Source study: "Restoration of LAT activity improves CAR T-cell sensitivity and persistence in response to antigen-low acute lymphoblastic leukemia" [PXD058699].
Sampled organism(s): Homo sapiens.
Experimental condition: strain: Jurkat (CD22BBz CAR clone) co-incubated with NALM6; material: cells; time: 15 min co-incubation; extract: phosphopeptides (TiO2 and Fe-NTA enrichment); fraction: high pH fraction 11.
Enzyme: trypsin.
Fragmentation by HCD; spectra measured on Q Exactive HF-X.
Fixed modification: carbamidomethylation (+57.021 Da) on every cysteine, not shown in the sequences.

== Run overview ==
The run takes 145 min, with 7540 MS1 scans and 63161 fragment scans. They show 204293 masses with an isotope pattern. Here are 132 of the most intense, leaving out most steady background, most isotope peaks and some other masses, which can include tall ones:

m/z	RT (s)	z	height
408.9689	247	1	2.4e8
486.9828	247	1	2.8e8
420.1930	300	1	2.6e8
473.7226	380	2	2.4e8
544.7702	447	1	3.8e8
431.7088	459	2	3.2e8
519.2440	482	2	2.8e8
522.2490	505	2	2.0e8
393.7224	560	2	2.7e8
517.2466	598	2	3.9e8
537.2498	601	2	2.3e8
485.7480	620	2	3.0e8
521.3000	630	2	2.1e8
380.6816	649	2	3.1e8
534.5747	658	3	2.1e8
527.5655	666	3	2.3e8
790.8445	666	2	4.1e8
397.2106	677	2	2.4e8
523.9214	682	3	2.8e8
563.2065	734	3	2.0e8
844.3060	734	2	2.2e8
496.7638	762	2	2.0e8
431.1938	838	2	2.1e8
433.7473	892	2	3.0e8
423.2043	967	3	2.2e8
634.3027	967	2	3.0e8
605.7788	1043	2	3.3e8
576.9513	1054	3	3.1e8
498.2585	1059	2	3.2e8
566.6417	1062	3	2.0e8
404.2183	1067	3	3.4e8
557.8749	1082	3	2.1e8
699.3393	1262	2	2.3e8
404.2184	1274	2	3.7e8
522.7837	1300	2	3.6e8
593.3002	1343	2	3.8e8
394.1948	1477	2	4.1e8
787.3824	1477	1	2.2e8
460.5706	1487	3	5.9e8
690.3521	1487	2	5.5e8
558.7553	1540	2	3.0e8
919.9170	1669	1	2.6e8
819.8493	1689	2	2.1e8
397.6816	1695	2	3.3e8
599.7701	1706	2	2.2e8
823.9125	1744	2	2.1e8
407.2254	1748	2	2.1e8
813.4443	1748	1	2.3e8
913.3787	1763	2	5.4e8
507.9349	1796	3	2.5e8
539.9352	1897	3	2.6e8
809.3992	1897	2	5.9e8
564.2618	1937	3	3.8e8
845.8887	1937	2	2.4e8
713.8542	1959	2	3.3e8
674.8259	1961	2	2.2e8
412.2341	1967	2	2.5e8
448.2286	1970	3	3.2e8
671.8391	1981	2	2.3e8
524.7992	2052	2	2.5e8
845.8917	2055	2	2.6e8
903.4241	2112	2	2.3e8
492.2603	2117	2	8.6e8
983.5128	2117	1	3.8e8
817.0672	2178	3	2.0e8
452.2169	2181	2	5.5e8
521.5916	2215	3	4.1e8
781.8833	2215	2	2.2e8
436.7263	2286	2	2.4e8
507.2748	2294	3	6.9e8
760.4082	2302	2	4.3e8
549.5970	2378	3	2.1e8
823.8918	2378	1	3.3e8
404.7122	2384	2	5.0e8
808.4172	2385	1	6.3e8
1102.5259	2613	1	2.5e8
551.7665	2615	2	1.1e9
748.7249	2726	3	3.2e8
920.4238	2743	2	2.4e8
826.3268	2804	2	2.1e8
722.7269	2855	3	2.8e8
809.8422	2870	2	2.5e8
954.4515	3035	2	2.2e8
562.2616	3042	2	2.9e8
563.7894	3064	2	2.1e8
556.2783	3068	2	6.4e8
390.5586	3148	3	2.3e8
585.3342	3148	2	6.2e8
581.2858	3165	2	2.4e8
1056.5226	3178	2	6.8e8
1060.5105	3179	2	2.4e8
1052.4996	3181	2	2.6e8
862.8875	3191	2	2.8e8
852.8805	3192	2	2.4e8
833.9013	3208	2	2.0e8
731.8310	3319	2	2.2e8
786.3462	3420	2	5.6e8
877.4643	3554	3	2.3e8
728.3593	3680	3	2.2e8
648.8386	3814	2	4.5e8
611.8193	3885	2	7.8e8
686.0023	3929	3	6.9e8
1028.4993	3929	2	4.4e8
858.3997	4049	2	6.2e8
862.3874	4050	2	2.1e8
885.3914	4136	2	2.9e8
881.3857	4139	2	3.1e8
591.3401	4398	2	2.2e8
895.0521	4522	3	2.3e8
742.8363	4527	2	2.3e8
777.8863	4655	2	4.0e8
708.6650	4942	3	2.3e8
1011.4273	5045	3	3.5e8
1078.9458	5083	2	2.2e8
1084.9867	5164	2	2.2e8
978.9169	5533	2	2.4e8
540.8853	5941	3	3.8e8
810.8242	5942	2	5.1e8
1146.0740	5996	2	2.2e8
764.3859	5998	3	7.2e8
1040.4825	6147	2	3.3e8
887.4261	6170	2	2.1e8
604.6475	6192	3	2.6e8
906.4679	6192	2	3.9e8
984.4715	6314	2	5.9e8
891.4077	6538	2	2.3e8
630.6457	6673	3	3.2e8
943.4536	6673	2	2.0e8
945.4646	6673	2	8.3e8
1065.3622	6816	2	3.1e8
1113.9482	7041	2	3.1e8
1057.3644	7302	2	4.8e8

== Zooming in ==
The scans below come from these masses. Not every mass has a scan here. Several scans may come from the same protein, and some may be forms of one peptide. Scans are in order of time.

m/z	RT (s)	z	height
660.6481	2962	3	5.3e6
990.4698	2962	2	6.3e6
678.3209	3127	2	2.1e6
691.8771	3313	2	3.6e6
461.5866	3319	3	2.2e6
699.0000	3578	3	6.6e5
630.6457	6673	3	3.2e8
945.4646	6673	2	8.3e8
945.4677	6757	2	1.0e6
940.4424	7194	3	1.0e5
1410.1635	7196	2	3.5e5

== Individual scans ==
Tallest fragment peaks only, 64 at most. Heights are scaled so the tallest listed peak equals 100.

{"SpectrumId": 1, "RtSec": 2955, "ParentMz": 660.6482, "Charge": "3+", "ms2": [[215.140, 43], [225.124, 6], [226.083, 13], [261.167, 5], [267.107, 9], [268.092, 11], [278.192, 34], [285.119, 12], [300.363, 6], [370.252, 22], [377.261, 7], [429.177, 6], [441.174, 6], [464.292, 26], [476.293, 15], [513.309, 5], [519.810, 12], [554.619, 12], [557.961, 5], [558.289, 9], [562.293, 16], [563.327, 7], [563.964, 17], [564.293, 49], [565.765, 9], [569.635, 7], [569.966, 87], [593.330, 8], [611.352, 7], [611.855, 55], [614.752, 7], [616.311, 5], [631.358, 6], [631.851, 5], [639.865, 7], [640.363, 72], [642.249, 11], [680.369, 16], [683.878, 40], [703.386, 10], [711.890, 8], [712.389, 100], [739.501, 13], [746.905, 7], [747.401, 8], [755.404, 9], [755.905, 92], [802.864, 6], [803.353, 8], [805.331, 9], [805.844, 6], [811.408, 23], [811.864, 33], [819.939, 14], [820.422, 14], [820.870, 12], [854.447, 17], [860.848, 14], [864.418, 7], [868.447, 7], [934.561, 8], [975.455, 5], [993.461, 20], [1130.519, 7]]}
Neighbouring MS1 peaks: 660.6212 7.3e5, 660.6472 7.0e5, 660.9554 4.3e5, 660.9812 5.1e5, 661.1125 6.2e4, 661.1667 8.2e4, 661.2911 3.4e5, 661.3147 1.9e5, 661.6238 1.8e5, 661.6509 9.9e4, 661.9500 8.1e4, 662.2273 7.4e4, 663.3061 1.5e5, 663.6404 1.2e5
Peak annotations:
712.39  y14++
755.91  y15++
640.36  y12++
611.86  y11++
683.88  y13++
278.19  y2
370.25  y6++
854.45  y17-H3PO4++
476.29  y8++
819.94  y16++
739.50  y6
519.81  y9++
703.39  y14-H2O++
934.56  y8-NH3
747.40  y15-H2O++ 13C
746.91  y15-H2O++
563.33  y10++
631.36  y12-H2O++
261.17  y2-NH3
631.85  y12-NH3++
Best hit: SSS[+79.9663]QSGSGPSSPDSVLR[+6.0201]PR[+6.0201]
Match confidence: 85%
Other contenders: S[+79.9663]SSQSGSGPSSPDSVLR[+6.0201]PR[+6.0201] (confidence 5%); SS[+79.9663]SQSGSGPSSPDSVLR[+6.0201]PR[+6.0201] (confidence 5%)

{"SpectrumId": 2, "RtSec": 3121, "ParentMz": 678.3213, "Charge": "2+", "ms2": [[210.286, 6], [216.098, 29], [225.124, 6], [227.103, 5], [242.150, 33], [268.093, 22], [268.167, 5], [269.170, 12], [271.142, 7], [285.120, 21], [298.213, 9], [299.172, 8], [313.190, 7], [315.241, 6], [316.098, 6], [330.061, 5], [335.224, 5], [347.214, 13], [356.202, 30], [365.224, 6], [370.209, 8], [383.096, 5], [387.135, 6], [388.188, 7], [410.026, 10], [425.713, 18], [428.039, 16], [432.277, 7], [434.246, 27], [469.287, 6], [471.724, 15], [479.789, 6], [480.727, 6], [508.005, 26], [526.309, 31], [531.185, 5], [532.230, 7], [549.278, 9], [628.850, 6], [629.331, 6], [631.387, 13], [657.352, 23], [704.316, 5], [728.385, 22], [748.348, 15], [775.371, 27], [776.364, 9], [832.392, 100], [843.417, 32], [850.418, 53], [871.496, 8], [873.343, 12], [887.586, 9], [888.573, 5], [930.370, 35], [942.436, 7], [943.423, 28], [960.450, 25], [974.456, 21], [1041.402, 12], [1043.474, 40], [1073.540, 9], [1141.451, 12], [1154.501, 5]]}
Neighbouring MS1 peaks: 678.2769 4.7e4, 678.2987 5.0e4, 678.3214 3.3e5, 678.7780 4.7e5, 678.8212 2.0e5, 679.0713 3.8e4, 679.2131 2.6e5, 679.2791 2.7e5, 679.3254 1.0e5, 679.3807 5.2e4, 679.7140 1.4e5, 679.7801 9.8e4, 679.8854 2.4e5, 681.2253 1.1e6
Peak annotations:
832.39  y8-H3PO4
930.37  y8
434.25  y4-H3PO4
775.37  y7-H3PO4
960.45  y9-H3PO4
347.21  y3-H2O
1041.40  y9-NH3
873.34  y7
298.21  b3
1073.54  y10-H3PO4
549.28  y5-H3PO4
370.21  internal AIQG
299.17  internal IQG
532.23  y4
388.19  y7-H3PO4++
313.19  internal AIQ
629.33  parent-H3PO4++
365.22  y3
480.73  y9-H3PO4++
1154.50  y10-NH3
268.17  y2
Best hit: LAIQGPEDS[+79.9663]PSR[+6.0201]
Match confidence: 95%
Other contenders: none

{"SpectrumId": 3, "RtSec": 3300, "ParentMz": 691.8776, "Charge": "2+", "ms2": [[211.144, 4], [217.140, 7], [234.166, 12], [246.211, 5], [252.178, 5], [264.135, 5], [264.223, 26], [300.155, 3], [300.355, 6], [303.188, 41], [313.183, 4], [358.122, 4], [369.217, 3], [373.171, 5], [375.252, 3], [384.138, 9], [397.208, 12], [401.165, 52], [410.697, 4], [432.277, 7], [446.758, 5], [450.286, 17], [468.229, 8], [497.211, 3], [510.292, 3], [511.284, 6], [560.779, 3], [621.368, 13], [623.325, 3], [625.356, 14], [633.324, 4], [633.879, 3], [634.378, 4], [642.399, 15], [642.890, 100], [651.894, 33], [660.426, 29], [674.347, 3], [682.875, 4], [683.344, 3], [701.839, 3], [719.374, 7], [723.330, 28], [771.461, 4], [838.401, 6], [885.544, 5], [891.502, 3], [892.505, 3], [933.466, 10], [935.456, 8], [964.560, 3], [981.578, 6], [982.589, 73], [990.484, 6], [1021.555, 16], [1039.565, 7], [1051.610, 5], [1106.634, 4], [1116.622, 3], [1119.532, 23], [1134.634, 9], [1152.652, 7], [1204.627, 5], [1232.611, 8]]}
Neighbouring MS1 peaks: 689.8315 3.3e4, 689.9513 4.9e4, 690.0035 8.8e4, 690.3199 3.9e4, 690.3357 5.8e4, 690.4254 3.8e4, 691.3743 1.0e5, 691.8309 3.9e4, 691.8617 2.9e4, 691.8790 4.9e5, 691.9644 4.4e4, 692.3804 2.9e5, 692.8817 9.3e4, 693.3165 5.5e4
Peak annotations:
642.89  parent-H3PO4++
982.59  y9
401.17  b3
303.19  b3-H3PO4
660.43  y6
723.33  b6
264.22  y2
1119.53  b10
450.29  y4
1021.56  b10-H3PO4
625.36  b6-H3PO4
234.17  b2
397.21  internal PLGE
933.47  b8
1134.63  b11-H3PO4
384.14  b3-NH3
1232.61  b11
217.14  b2-NH3
432.28  y4-H2O
990.48  b9
511.28  b10-H3PO4++
246.21  y2-H2O
885.54  y8
1051.61  y10-H3PO4
446.76  b9-H3PO4++
373.17  a3
1204.63  a11
682.88  parent-H2O++
771.46  y7-NH3
313.18  b6-H3PO4++
211.14  internal PL
410.70  b7++
510.29  internal PLGEL
375.25  y3-H2O
892.51  b9-H3PO4
300.16  internal LGE
Best hit: AR[+6.0201]S[+79.9663]PPQPLGELK[+4.0251]
Match confidence: 99%
Other contenders: none

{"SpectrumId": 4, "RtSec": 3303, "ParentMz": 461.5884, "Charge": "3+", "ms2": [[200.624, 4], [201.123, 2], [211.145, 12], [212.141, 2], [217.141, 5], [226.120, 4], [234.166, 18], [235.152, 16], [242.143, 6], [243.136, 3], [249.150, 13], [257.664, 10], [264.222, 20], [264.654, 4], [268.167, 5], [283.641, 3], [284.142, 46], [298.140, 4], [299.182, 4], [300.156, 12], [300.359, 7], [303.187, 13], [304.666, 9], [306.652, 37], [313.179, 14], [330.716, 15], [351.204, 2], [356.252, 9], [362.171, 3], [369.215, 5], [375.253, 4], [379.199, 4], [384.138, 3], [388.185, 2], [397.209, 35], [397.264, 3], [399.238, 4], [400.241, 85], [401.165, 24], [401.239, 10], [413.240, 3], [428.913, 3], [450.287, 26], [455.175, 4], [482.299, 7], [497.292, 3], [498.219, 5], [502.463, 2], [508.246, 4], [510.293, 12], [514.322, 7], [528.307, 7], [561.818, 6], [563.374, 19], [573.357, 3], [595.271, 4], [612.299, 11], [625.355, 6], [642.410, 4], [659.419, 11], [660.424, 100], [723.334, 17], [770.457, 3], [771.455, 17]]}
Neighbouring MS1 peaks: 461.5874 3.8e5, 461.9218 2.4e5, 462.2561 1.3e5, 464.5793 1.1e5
The same neutral mass as scan 3, at another charge and at about the same time. Recurring here: scan 3's b2, b3, b6, y2, y4 and y6.
Peak annotations:
660.42  y6
400.24  b4-H3PO4
397.21  internal PLGE
450.29  y4
401.17  b3
264.22  y2
563.37  y5
234.17  b2
771.46  y7-NH3
723.33  b6
330.72  y6++
313.18  b6-H3PO4++
249.15  b5-H3PO4++
303.19  b3-H3PO4
300.16  internal LGE
211.15  internal PL
510.29  internal PLGEL
625.36  b6-H3PO4
268.17  internal PLG
498.22  b4
217.14  b2-NH3
595.27  b5
200.62  b4-H3PO4++
298.14  b5++
375.25  y3-H2O
642.41  y6-H2O
226.12  internal PQ
497.29  b5-H3PO4
384.14  b3-NH3
413.24  internal LGEL
243.14  internal EL
362.17  b6++
Best hit: AR[+6.0201]S[+79.9663]PPQPLGELK[+4.0251]
Match confidence: 99%
Other contenders: none

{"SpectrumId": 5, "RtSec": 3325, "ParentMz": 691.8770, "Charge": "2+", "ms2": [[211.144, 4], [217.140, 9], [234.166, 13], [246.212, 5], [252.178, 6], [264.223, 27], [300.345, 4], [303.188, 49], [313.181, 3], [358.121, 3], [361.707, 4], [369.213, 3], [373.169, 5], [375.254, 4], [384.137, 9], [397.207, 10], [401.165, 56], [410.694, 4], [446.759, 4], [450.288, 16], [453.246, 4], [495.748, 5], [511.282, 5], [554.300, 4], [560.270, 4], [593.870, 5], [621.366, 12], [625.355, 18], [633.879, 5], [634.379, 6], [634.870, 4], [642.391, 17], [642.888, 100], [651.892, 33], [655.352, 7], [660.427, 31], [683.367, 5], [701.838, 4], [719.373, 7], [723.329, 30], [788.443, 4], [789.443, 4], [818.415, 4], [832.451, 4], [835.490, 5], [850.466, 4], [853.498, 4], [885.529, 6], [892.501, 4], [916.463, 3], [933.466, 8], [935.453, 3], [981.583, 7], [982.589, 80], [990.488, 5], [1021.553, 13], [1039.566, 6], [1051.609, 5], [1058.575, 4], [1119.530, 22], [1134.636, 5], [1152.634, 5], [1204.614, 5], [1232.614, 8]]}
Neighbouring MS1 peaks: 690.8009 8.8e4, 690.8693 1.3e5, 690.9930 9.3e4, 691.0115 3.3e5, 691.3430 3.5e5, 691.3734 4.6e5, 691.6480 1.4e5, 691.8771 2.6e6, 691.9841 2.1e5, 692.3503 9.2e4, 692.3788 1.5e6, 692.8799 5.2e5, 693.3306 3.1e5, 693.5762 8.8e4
The same precursor as scan 3 and at about the same time. Recurring here: that scan's b9, b10, b11, y2, y4, y6, y8 and y9.
Peak annotations:
642.89  parent-H3PO4++
982.59  y9
401.17  b3
303.19  b3-H3PO4
660.43  y6
723.33  b6
264.22  y2
1119.53  b10
625.36  b6-H3PO4
450.29  y4
234.17  b2
1021.55  b10-H3PO4
397.21  internal PLGE
384.14  b3-NH3
217.14  b2-NH3
1232.61  b11
933.47  b8
885.53  y8
1134.64  b11-H3PO4
835.49  b8-H3PO4
246.21  y2-H2O
683.37  parent-NH3++
990.49  b9
495.75  b9++
373.17  a3
1051.61  y10-H3PO4
511.28  b10-H3PO4++
1204.61  a11
375.25  y3-H2O
410.69  b7++
361.71  b7-H3PO4++
446.76  b9-H3PO4++
560.27  b10++
211.14  internal PL
313.18  b6-H3PO4++
Best hit: AR[+6.0201]S[+79.9663]PPQPLGELK[+4.0251]
Match confidence: 99%
Other contenders: none

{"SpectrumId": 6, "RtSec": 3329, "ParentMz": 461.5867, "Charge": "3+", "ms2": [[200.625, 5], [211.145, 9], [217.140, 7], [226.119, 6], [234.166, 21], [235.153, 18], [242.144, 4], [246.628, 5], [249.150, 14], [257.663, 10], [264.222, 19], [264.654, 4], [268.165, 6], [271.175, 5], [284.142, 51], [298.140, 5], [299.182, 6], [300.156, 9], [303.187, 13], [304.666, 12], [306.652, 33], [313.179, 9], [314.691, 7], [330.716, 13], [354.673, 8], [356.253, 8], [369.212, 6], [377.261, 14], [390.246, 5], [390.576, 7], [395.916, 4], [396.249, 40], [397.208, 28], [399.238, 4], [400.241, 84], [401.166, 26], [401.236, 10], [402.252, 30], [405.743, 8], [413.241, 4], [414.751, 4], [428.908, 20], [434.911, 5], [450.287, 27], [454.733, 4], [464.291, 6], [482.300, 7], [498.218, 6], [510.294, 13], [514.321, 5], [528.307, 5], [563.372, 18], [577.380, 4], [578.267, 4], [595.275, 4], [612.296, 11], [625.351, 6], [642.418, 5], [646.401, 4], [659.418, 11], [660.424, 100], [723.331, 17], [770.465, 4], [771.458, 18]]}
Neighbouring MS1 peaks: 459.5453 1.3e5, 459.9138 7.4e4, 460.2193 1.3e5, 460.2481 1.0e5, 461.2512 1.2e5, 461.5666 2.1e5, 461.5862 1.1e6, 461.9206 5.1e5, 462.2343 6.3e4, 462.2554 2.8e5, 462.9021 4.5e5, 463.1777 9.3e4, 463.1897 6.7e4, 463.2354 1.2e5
The same neutral mass as scan 5, at another charge and at about the same time. Recurring here: that scan's b2, b3, b6, y2, y4 and y6.
Peak annotations:
660.42  y6
400.24  b4-H3PO4
397.21  internal PLGE
450.29  y4
401.17  b3
234.17  b2
264.22  y2
563.37  y5
771.46  y7-NH3
723.33  b6
249.15  b5-H3PO4++
303.19  b3-H3PO4
330.72  y6++
510.29  internal PLGEL
313.18  b6-H3PO4++
300.16  internal LGE
211.15  internal PL
217.14  b2-NH3
268.17  internal PLG
498.22  b4
625.35  b6-H3PO4
226.12  internal PQ
642.42  y6-H2O
298.14  b5++
200.63  b4-H3PO4++
413.24  internal LGEL
595.28  b5
Best hit: AR[+6.0201]S[+79.9663]PPQPLGELK[+4.0251]
Match confidence: 99%
Other contenders: none

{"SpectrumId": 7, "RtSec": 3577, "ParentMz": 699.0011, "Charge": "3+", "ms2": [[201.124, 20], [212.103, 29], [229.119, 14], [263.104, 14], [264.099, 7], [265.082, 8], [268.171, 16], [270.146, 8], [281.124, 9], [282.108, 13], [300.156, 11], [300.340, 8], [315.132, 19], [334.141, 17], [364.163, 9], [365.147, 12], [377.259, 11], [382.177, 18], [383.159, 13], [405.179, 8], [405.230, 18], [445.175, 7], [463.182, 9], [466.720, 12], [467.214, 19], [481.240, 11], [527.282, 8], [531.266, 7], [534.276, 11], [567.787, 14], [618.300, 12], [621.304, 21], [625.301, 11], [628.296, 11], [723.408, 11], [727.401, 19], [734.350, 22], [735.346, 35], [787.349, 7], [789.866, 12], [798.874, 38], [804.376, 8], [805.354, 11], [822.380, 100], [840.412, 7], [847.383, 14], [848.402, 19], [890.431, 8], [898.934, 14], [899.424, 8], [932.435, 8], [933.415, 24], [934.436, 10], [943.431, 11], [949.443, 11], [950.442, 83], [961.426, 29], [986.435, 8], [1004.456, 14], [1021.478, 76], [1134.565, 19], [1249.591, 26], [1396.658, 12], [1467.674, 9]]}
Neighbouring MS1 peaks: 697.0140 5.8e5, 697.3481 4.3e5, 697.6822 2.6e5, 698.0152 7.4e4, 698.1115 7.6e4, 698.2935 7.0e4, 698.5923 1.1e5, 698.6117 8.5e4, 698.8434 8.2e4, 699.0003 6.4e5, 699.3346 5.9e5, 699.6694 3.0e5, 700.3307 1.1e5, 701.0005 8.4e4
Peak annotations:
822.38  y7
950.44  y8
1021.48  y9
798.87  y14++
735.35  y6
212.10  b2
961.43  b9
1249.59  y11
933.42  y8-NH3
734.35  y13++
621.30  y5
201.12  internal TV
848.40  y15++
467.21  y8-NH3++
1134.57  y10
382.18  b4-H2O
405.23  y3
334.14  internal AFD
268.17  y2
229.12  internal VE
1004.46  y9-NH3
898.93  y16++
567.79  y10++
263.10  internal FD
383.16  b4-NH3
282.11  b3-NH3
466.72  y8-H2O++
1396.66  y12
789.87  y14-H2O++
943.43  b9-H2O
628.30  b6
300.16  internal VEA
481.24  b5-H2O
625.30  y11++
534.28  y4
805.35  y7-NH3
281.12  b3-H2O
1467.67  y13
463.18  internal EAFD
804.38  y7-H2O
932.44  y8-H2O
890.43  y16-NH3++
Best hit: NPSTVEAFDLAQSNSEHSR[+6.0201]
Match confidence: 99%
Other contenders: none

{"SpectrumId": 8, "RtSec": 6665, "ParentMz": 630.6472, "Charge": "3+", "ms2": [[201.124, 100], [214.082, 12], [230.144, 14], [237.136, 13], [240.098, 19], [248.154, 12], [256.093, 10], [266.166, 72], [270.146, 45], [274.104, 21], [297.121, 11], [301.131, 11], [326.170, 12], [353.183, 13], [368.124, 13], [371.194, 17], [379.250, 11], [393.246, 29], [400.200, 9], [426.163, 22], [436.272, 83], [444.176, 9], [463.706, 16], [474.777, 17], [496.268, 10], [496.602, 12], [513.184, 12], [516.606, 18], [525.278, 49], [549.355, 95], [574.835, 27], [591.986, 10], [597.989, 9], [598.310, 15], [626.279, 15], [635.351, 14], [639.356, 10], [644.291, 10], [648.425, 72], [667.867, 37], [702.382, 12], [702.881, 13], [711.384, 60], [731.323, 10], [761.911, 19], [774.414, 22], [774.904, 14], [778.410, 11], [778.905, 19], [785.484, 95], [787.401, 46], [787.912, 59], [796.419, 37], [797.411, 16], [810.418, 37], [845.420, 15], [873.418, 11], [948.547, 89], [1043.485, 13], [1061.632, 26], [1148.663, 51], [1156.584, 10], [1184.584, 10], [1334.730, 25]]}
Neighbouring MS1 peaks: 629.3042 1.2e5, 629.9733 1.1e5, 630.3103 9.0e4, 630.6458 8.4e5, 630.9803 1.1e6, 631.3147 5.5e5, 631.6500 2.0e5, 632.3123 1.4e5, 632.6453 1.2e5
Peak annotations:
201.12  b2
785.48  y7
549.36  y5
948.55  y8
436.27  y4
266.17  y2
648.43  y6
711.38  y13++
1148.66  y10
270.15  b3-H3PO4
667.87  y12++
796.42  y15-H3PO4++
393.25  y7++
574.84  y10++
1061.63  y9
1334.73  y12
274.10  internal SGE
761.91  y14++
371.19  b4-H3PO4
474.78  y8++
237.14  internal HV
702.88  y13-H2O++ 13C
368.12  b3
702.38  y13-H2O++
248.15  y2-H2O
379.25  y3
301.13  internal YH
256.09  internal SGE-H2O
644.29  b7-H3PO4
639.36  y11++
731.32  b8-H3PO4
597.99  parent-H3PO4+++
400.20  internal YHV
Best hit: SLS[+79.9663]TSGESLYHVLGLDK[+4.0251]
Match confidence: 98%
Other contenders: none

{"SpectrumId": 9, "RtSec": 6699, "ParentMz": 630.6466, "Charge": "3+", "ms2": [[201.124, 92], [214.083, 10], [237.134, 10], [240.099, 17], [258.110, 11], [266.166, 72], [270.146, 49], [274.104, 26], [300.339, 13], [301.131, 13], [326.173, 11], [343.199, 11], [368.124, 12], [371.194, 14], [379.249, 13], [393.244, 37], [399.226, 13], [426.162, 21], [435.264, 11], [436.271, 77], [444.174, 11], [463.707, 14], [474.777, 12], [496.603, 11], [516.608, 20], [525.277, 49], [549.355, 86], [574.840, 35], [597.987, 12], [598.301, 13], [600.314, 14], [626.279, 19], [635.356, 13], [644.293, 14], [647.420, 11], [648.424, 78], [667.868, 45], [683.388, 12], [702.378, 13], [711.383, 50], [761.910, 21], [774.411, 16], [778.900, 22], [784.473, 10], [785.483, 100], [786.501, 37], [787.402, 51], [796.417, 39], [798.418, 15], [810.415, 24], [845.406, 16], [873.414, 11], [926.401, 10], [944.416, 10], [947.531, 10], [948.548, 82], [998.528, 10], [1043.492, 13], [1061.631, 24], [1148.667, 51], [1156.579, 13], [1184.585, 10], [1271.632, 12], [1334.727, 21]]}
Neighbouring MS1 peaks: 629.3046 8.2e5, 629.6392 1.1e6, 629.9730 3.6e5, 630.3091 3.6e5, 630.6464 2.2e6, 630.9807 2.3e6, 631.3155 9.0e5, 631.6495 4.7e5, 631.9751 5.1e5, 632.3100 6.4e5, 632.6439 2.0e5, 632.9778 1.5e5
Same precursor as scan 8. Recurring here: scan 8's y8++, y9, y10, y10++, y12, y12++, y13++ and y14++.
Peak annotations:
785.48  y7
201.12  b2
549.36  y5
948.55  y8
648.42  y6
436.27  y4
266.17  y2
1148.67  y10
711.38  y13++
270.15  b3-H3PO4
667.87  y12++
796.42  y15-H3PO4++
393.24  y7++
574.84  y10++
274.10  internal SGE
1061.63  y9
1334.73  y12
761.91  y14++
845.41  y15++
371.19  b4-H3PO4
644.29  b7-H3PO4
301.13  internal YH
702.38  y13-H2O++
379.25  y3
399.23  internal LGLD
597.99  parent-H3PO4+++
474.78  y8++
368.12  b3
237.13  internal HV
Best hit: SLS[+79.9663]TSGESLYHVLGLDK[+4.0251]
Match confidence: 98%
Other contenders: none

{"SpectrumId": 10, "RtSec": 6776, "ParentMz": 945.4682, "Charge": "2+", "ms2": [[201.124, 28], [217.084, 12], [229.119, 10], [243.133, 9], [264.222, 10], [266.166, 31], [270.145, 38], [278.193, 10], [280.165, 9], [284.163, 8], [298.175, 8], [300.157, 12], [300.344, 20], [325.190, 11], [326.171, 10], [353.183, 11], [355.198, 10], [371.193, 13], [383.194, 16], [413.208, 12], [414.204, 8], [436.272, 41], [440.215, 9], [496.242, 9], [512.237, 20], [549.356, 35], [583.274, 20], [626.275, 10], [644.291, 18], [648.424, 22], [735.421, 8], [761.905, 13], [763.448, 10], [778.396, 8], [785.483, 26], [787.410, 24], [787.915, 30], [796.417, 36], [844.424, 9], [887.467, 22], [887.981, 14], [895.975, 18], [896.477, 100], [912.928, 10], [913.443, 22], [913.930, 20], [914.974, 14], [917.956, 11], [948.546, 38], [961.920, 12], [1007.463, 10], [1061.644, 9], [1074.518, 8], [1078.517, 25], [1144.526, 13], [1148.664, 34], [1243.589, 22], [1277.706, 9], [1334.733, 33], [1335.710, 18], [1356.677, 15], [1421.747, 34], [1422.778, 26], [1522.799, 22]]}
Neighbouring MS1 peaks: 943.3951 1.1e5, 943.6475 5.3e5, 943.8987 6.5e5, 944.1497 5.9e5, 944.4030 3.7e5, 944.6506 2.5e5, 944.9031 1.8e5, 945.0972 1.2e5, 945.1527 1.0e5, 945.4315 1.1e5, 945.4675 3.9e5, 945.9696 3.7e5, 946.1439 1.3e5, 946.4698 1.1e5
The same neutral mass as scan 8, in a different charge state, but 2 min later. Shared peaks include scan 8's y4, y5, y6, y7, y8, y10, y12 and y14++.
Peak annotations:
896.48  parent-H3PO4++
436.27  y4
948.55  y8
270.15  b3-H3PO4
796.42  y15-H3PO4++
549.36  y5
1421.75  y13
1148.66  y10
1334.73  y12
266.17  y2
201.12  b2
785.48  y7
1522.80  y14
648.42  y6
1243.59  b12-H3PO4
644.29  b7-H3PO4
1356.68  b13-H3PO4
371.19  b4-H3PO4
1144.53  b11-H3PO4
761.91  y14++
217.08  internal ES
1007.46  b10-H3PO4
229.12  internal LD
1277.71  y11
Best hit: SLS[+79.9663]TSGESLYHVLGLDK[+4.0251]
Match confidence: 98%
Other contenders: none

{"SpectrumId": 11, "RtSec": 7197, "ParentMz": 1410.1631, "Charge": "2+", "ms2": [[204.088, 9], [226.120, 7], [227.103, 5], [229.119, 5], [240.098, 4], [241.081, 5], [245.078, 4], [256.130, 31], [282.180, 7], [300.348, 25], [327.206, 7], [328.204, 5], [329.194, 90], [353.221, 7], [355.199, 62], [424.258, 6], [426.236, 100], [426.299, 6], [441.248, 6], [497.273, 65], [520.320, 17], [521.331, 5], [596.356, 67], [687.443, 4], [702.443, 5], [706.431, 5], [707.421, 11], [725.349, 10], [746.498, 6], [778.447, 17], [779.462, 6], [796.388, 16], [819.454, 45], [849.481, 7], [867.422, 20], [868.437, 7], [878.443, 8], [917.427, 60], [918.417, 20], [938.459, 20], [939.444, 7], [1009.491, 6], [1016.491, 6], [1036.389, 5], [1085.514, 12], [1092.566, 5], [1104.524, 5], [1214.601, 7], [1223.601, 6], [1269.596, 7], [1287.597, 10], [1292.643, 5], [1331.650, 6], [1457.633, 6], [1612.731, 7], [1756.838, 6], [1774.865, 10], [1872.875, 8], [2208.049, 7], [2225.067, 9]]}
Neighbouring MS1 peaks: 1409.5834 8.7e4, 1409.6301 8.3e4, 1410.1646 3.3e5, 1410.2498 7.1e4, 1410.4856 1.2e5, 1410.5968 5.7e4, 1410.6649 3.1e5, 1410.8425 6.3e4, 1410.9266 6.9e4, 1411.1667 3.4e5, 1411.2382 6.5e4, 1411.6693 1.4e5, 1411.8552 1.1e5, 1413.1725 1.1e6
Peak annotations:
426.24  b5
329.19  y3
596.36  y6
497.27  b6
355.20  b4
917.43  y9
819.45  y9-H3PO4
256.13  b3
778.45  b9
1085.51  y11-H3PO4
2225.07  y24-H3PO4
353.22  internal AAPL
282.18  internal APL
849.48  b10
327.21  a4
1016.49  y10
1292.64  b15
1092.57  b13
Best hit: [+42.0106]-AAAVAAPLAAGGEEAAATTS[+79.9663]VPGS[+79.9663]PGLPGR
Match confidence: 85%
Other contenders: [+42.0106]-AAAVAAPLAAGGEEAAAT[+79.9663]TSVPGS[+79.9663]PGLPGR (confidence 10%); [+42.0106]-AAAVAAPLAAGGEEAAATT[+79.9663]SVPGS[+79.9663]PGLPGR (confidence 5%)

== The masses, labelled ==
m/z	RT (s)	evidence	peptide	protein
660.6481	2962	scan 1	SSS[+79.9663]QSGSGPSSPDSVLR[+6.0201]PR[+6.0201] (site uncertain)	LRCH4
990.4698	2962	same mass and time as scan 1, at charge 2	SSS[+79.9663]QSGSGPSSPDSVLR[+6.0201]PR[+6.0201] (site uncertain)	LRCH4
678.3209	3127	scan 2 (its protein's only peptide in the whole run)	LAIQGPEDS[+79.9663]PSR[+6.0201]	MLF2 (rests on one peptide)
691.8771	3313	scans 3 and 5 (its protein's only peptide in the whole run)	AR[+6.0201]S[+79.9663]PPQPLGELK[+4.0251]	MISP3 (rests on one peptide)
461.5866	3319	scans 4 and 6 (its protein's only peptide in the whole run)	AR[+6.0201]S[+79.9663]PPQPLGELK[+4.0251]	MISP3 (rests on one peptide)
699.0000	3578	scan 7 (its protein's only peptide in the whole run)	NPSTVEAFDLAQSNSEHSR[+6.0201]	PFAS (rests on one peptide)
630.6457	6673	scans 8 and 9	SLS[+79.9663]TSGESLYHVLGLDK[+4.0251]	DNAJC5
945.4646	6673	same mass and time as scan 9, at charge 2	SLS[+79.9663]TSGESLYHVLGLDK[+4.0251]	DNAJC5
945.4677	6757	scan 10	SLS[+79.9663]TSGESLYHVLGLDK[+4.0251]	DNAJC5
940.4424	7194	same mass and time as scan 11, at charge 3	[+42.0106]-AAAVAAPLAAGGEEAAATTS[+79.9663]VPGS[+79.9663]PGLPGR (site uncertain)	LRCH4
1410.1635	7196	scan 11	[+42.0106]-AAAVAAPLAAGGEEAAATTS[+79.9663]VPGS[+79.9663]PGLPGR (site uncertain)	LRCH4

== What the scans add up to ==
- Scans 1 and 11: 2 peptides of Leucine-rich repeat and calponin homology domain-containing protein 4 (LRCH4, O75427). These scans cover residues 2-31 and 511-529 of its 683 residues.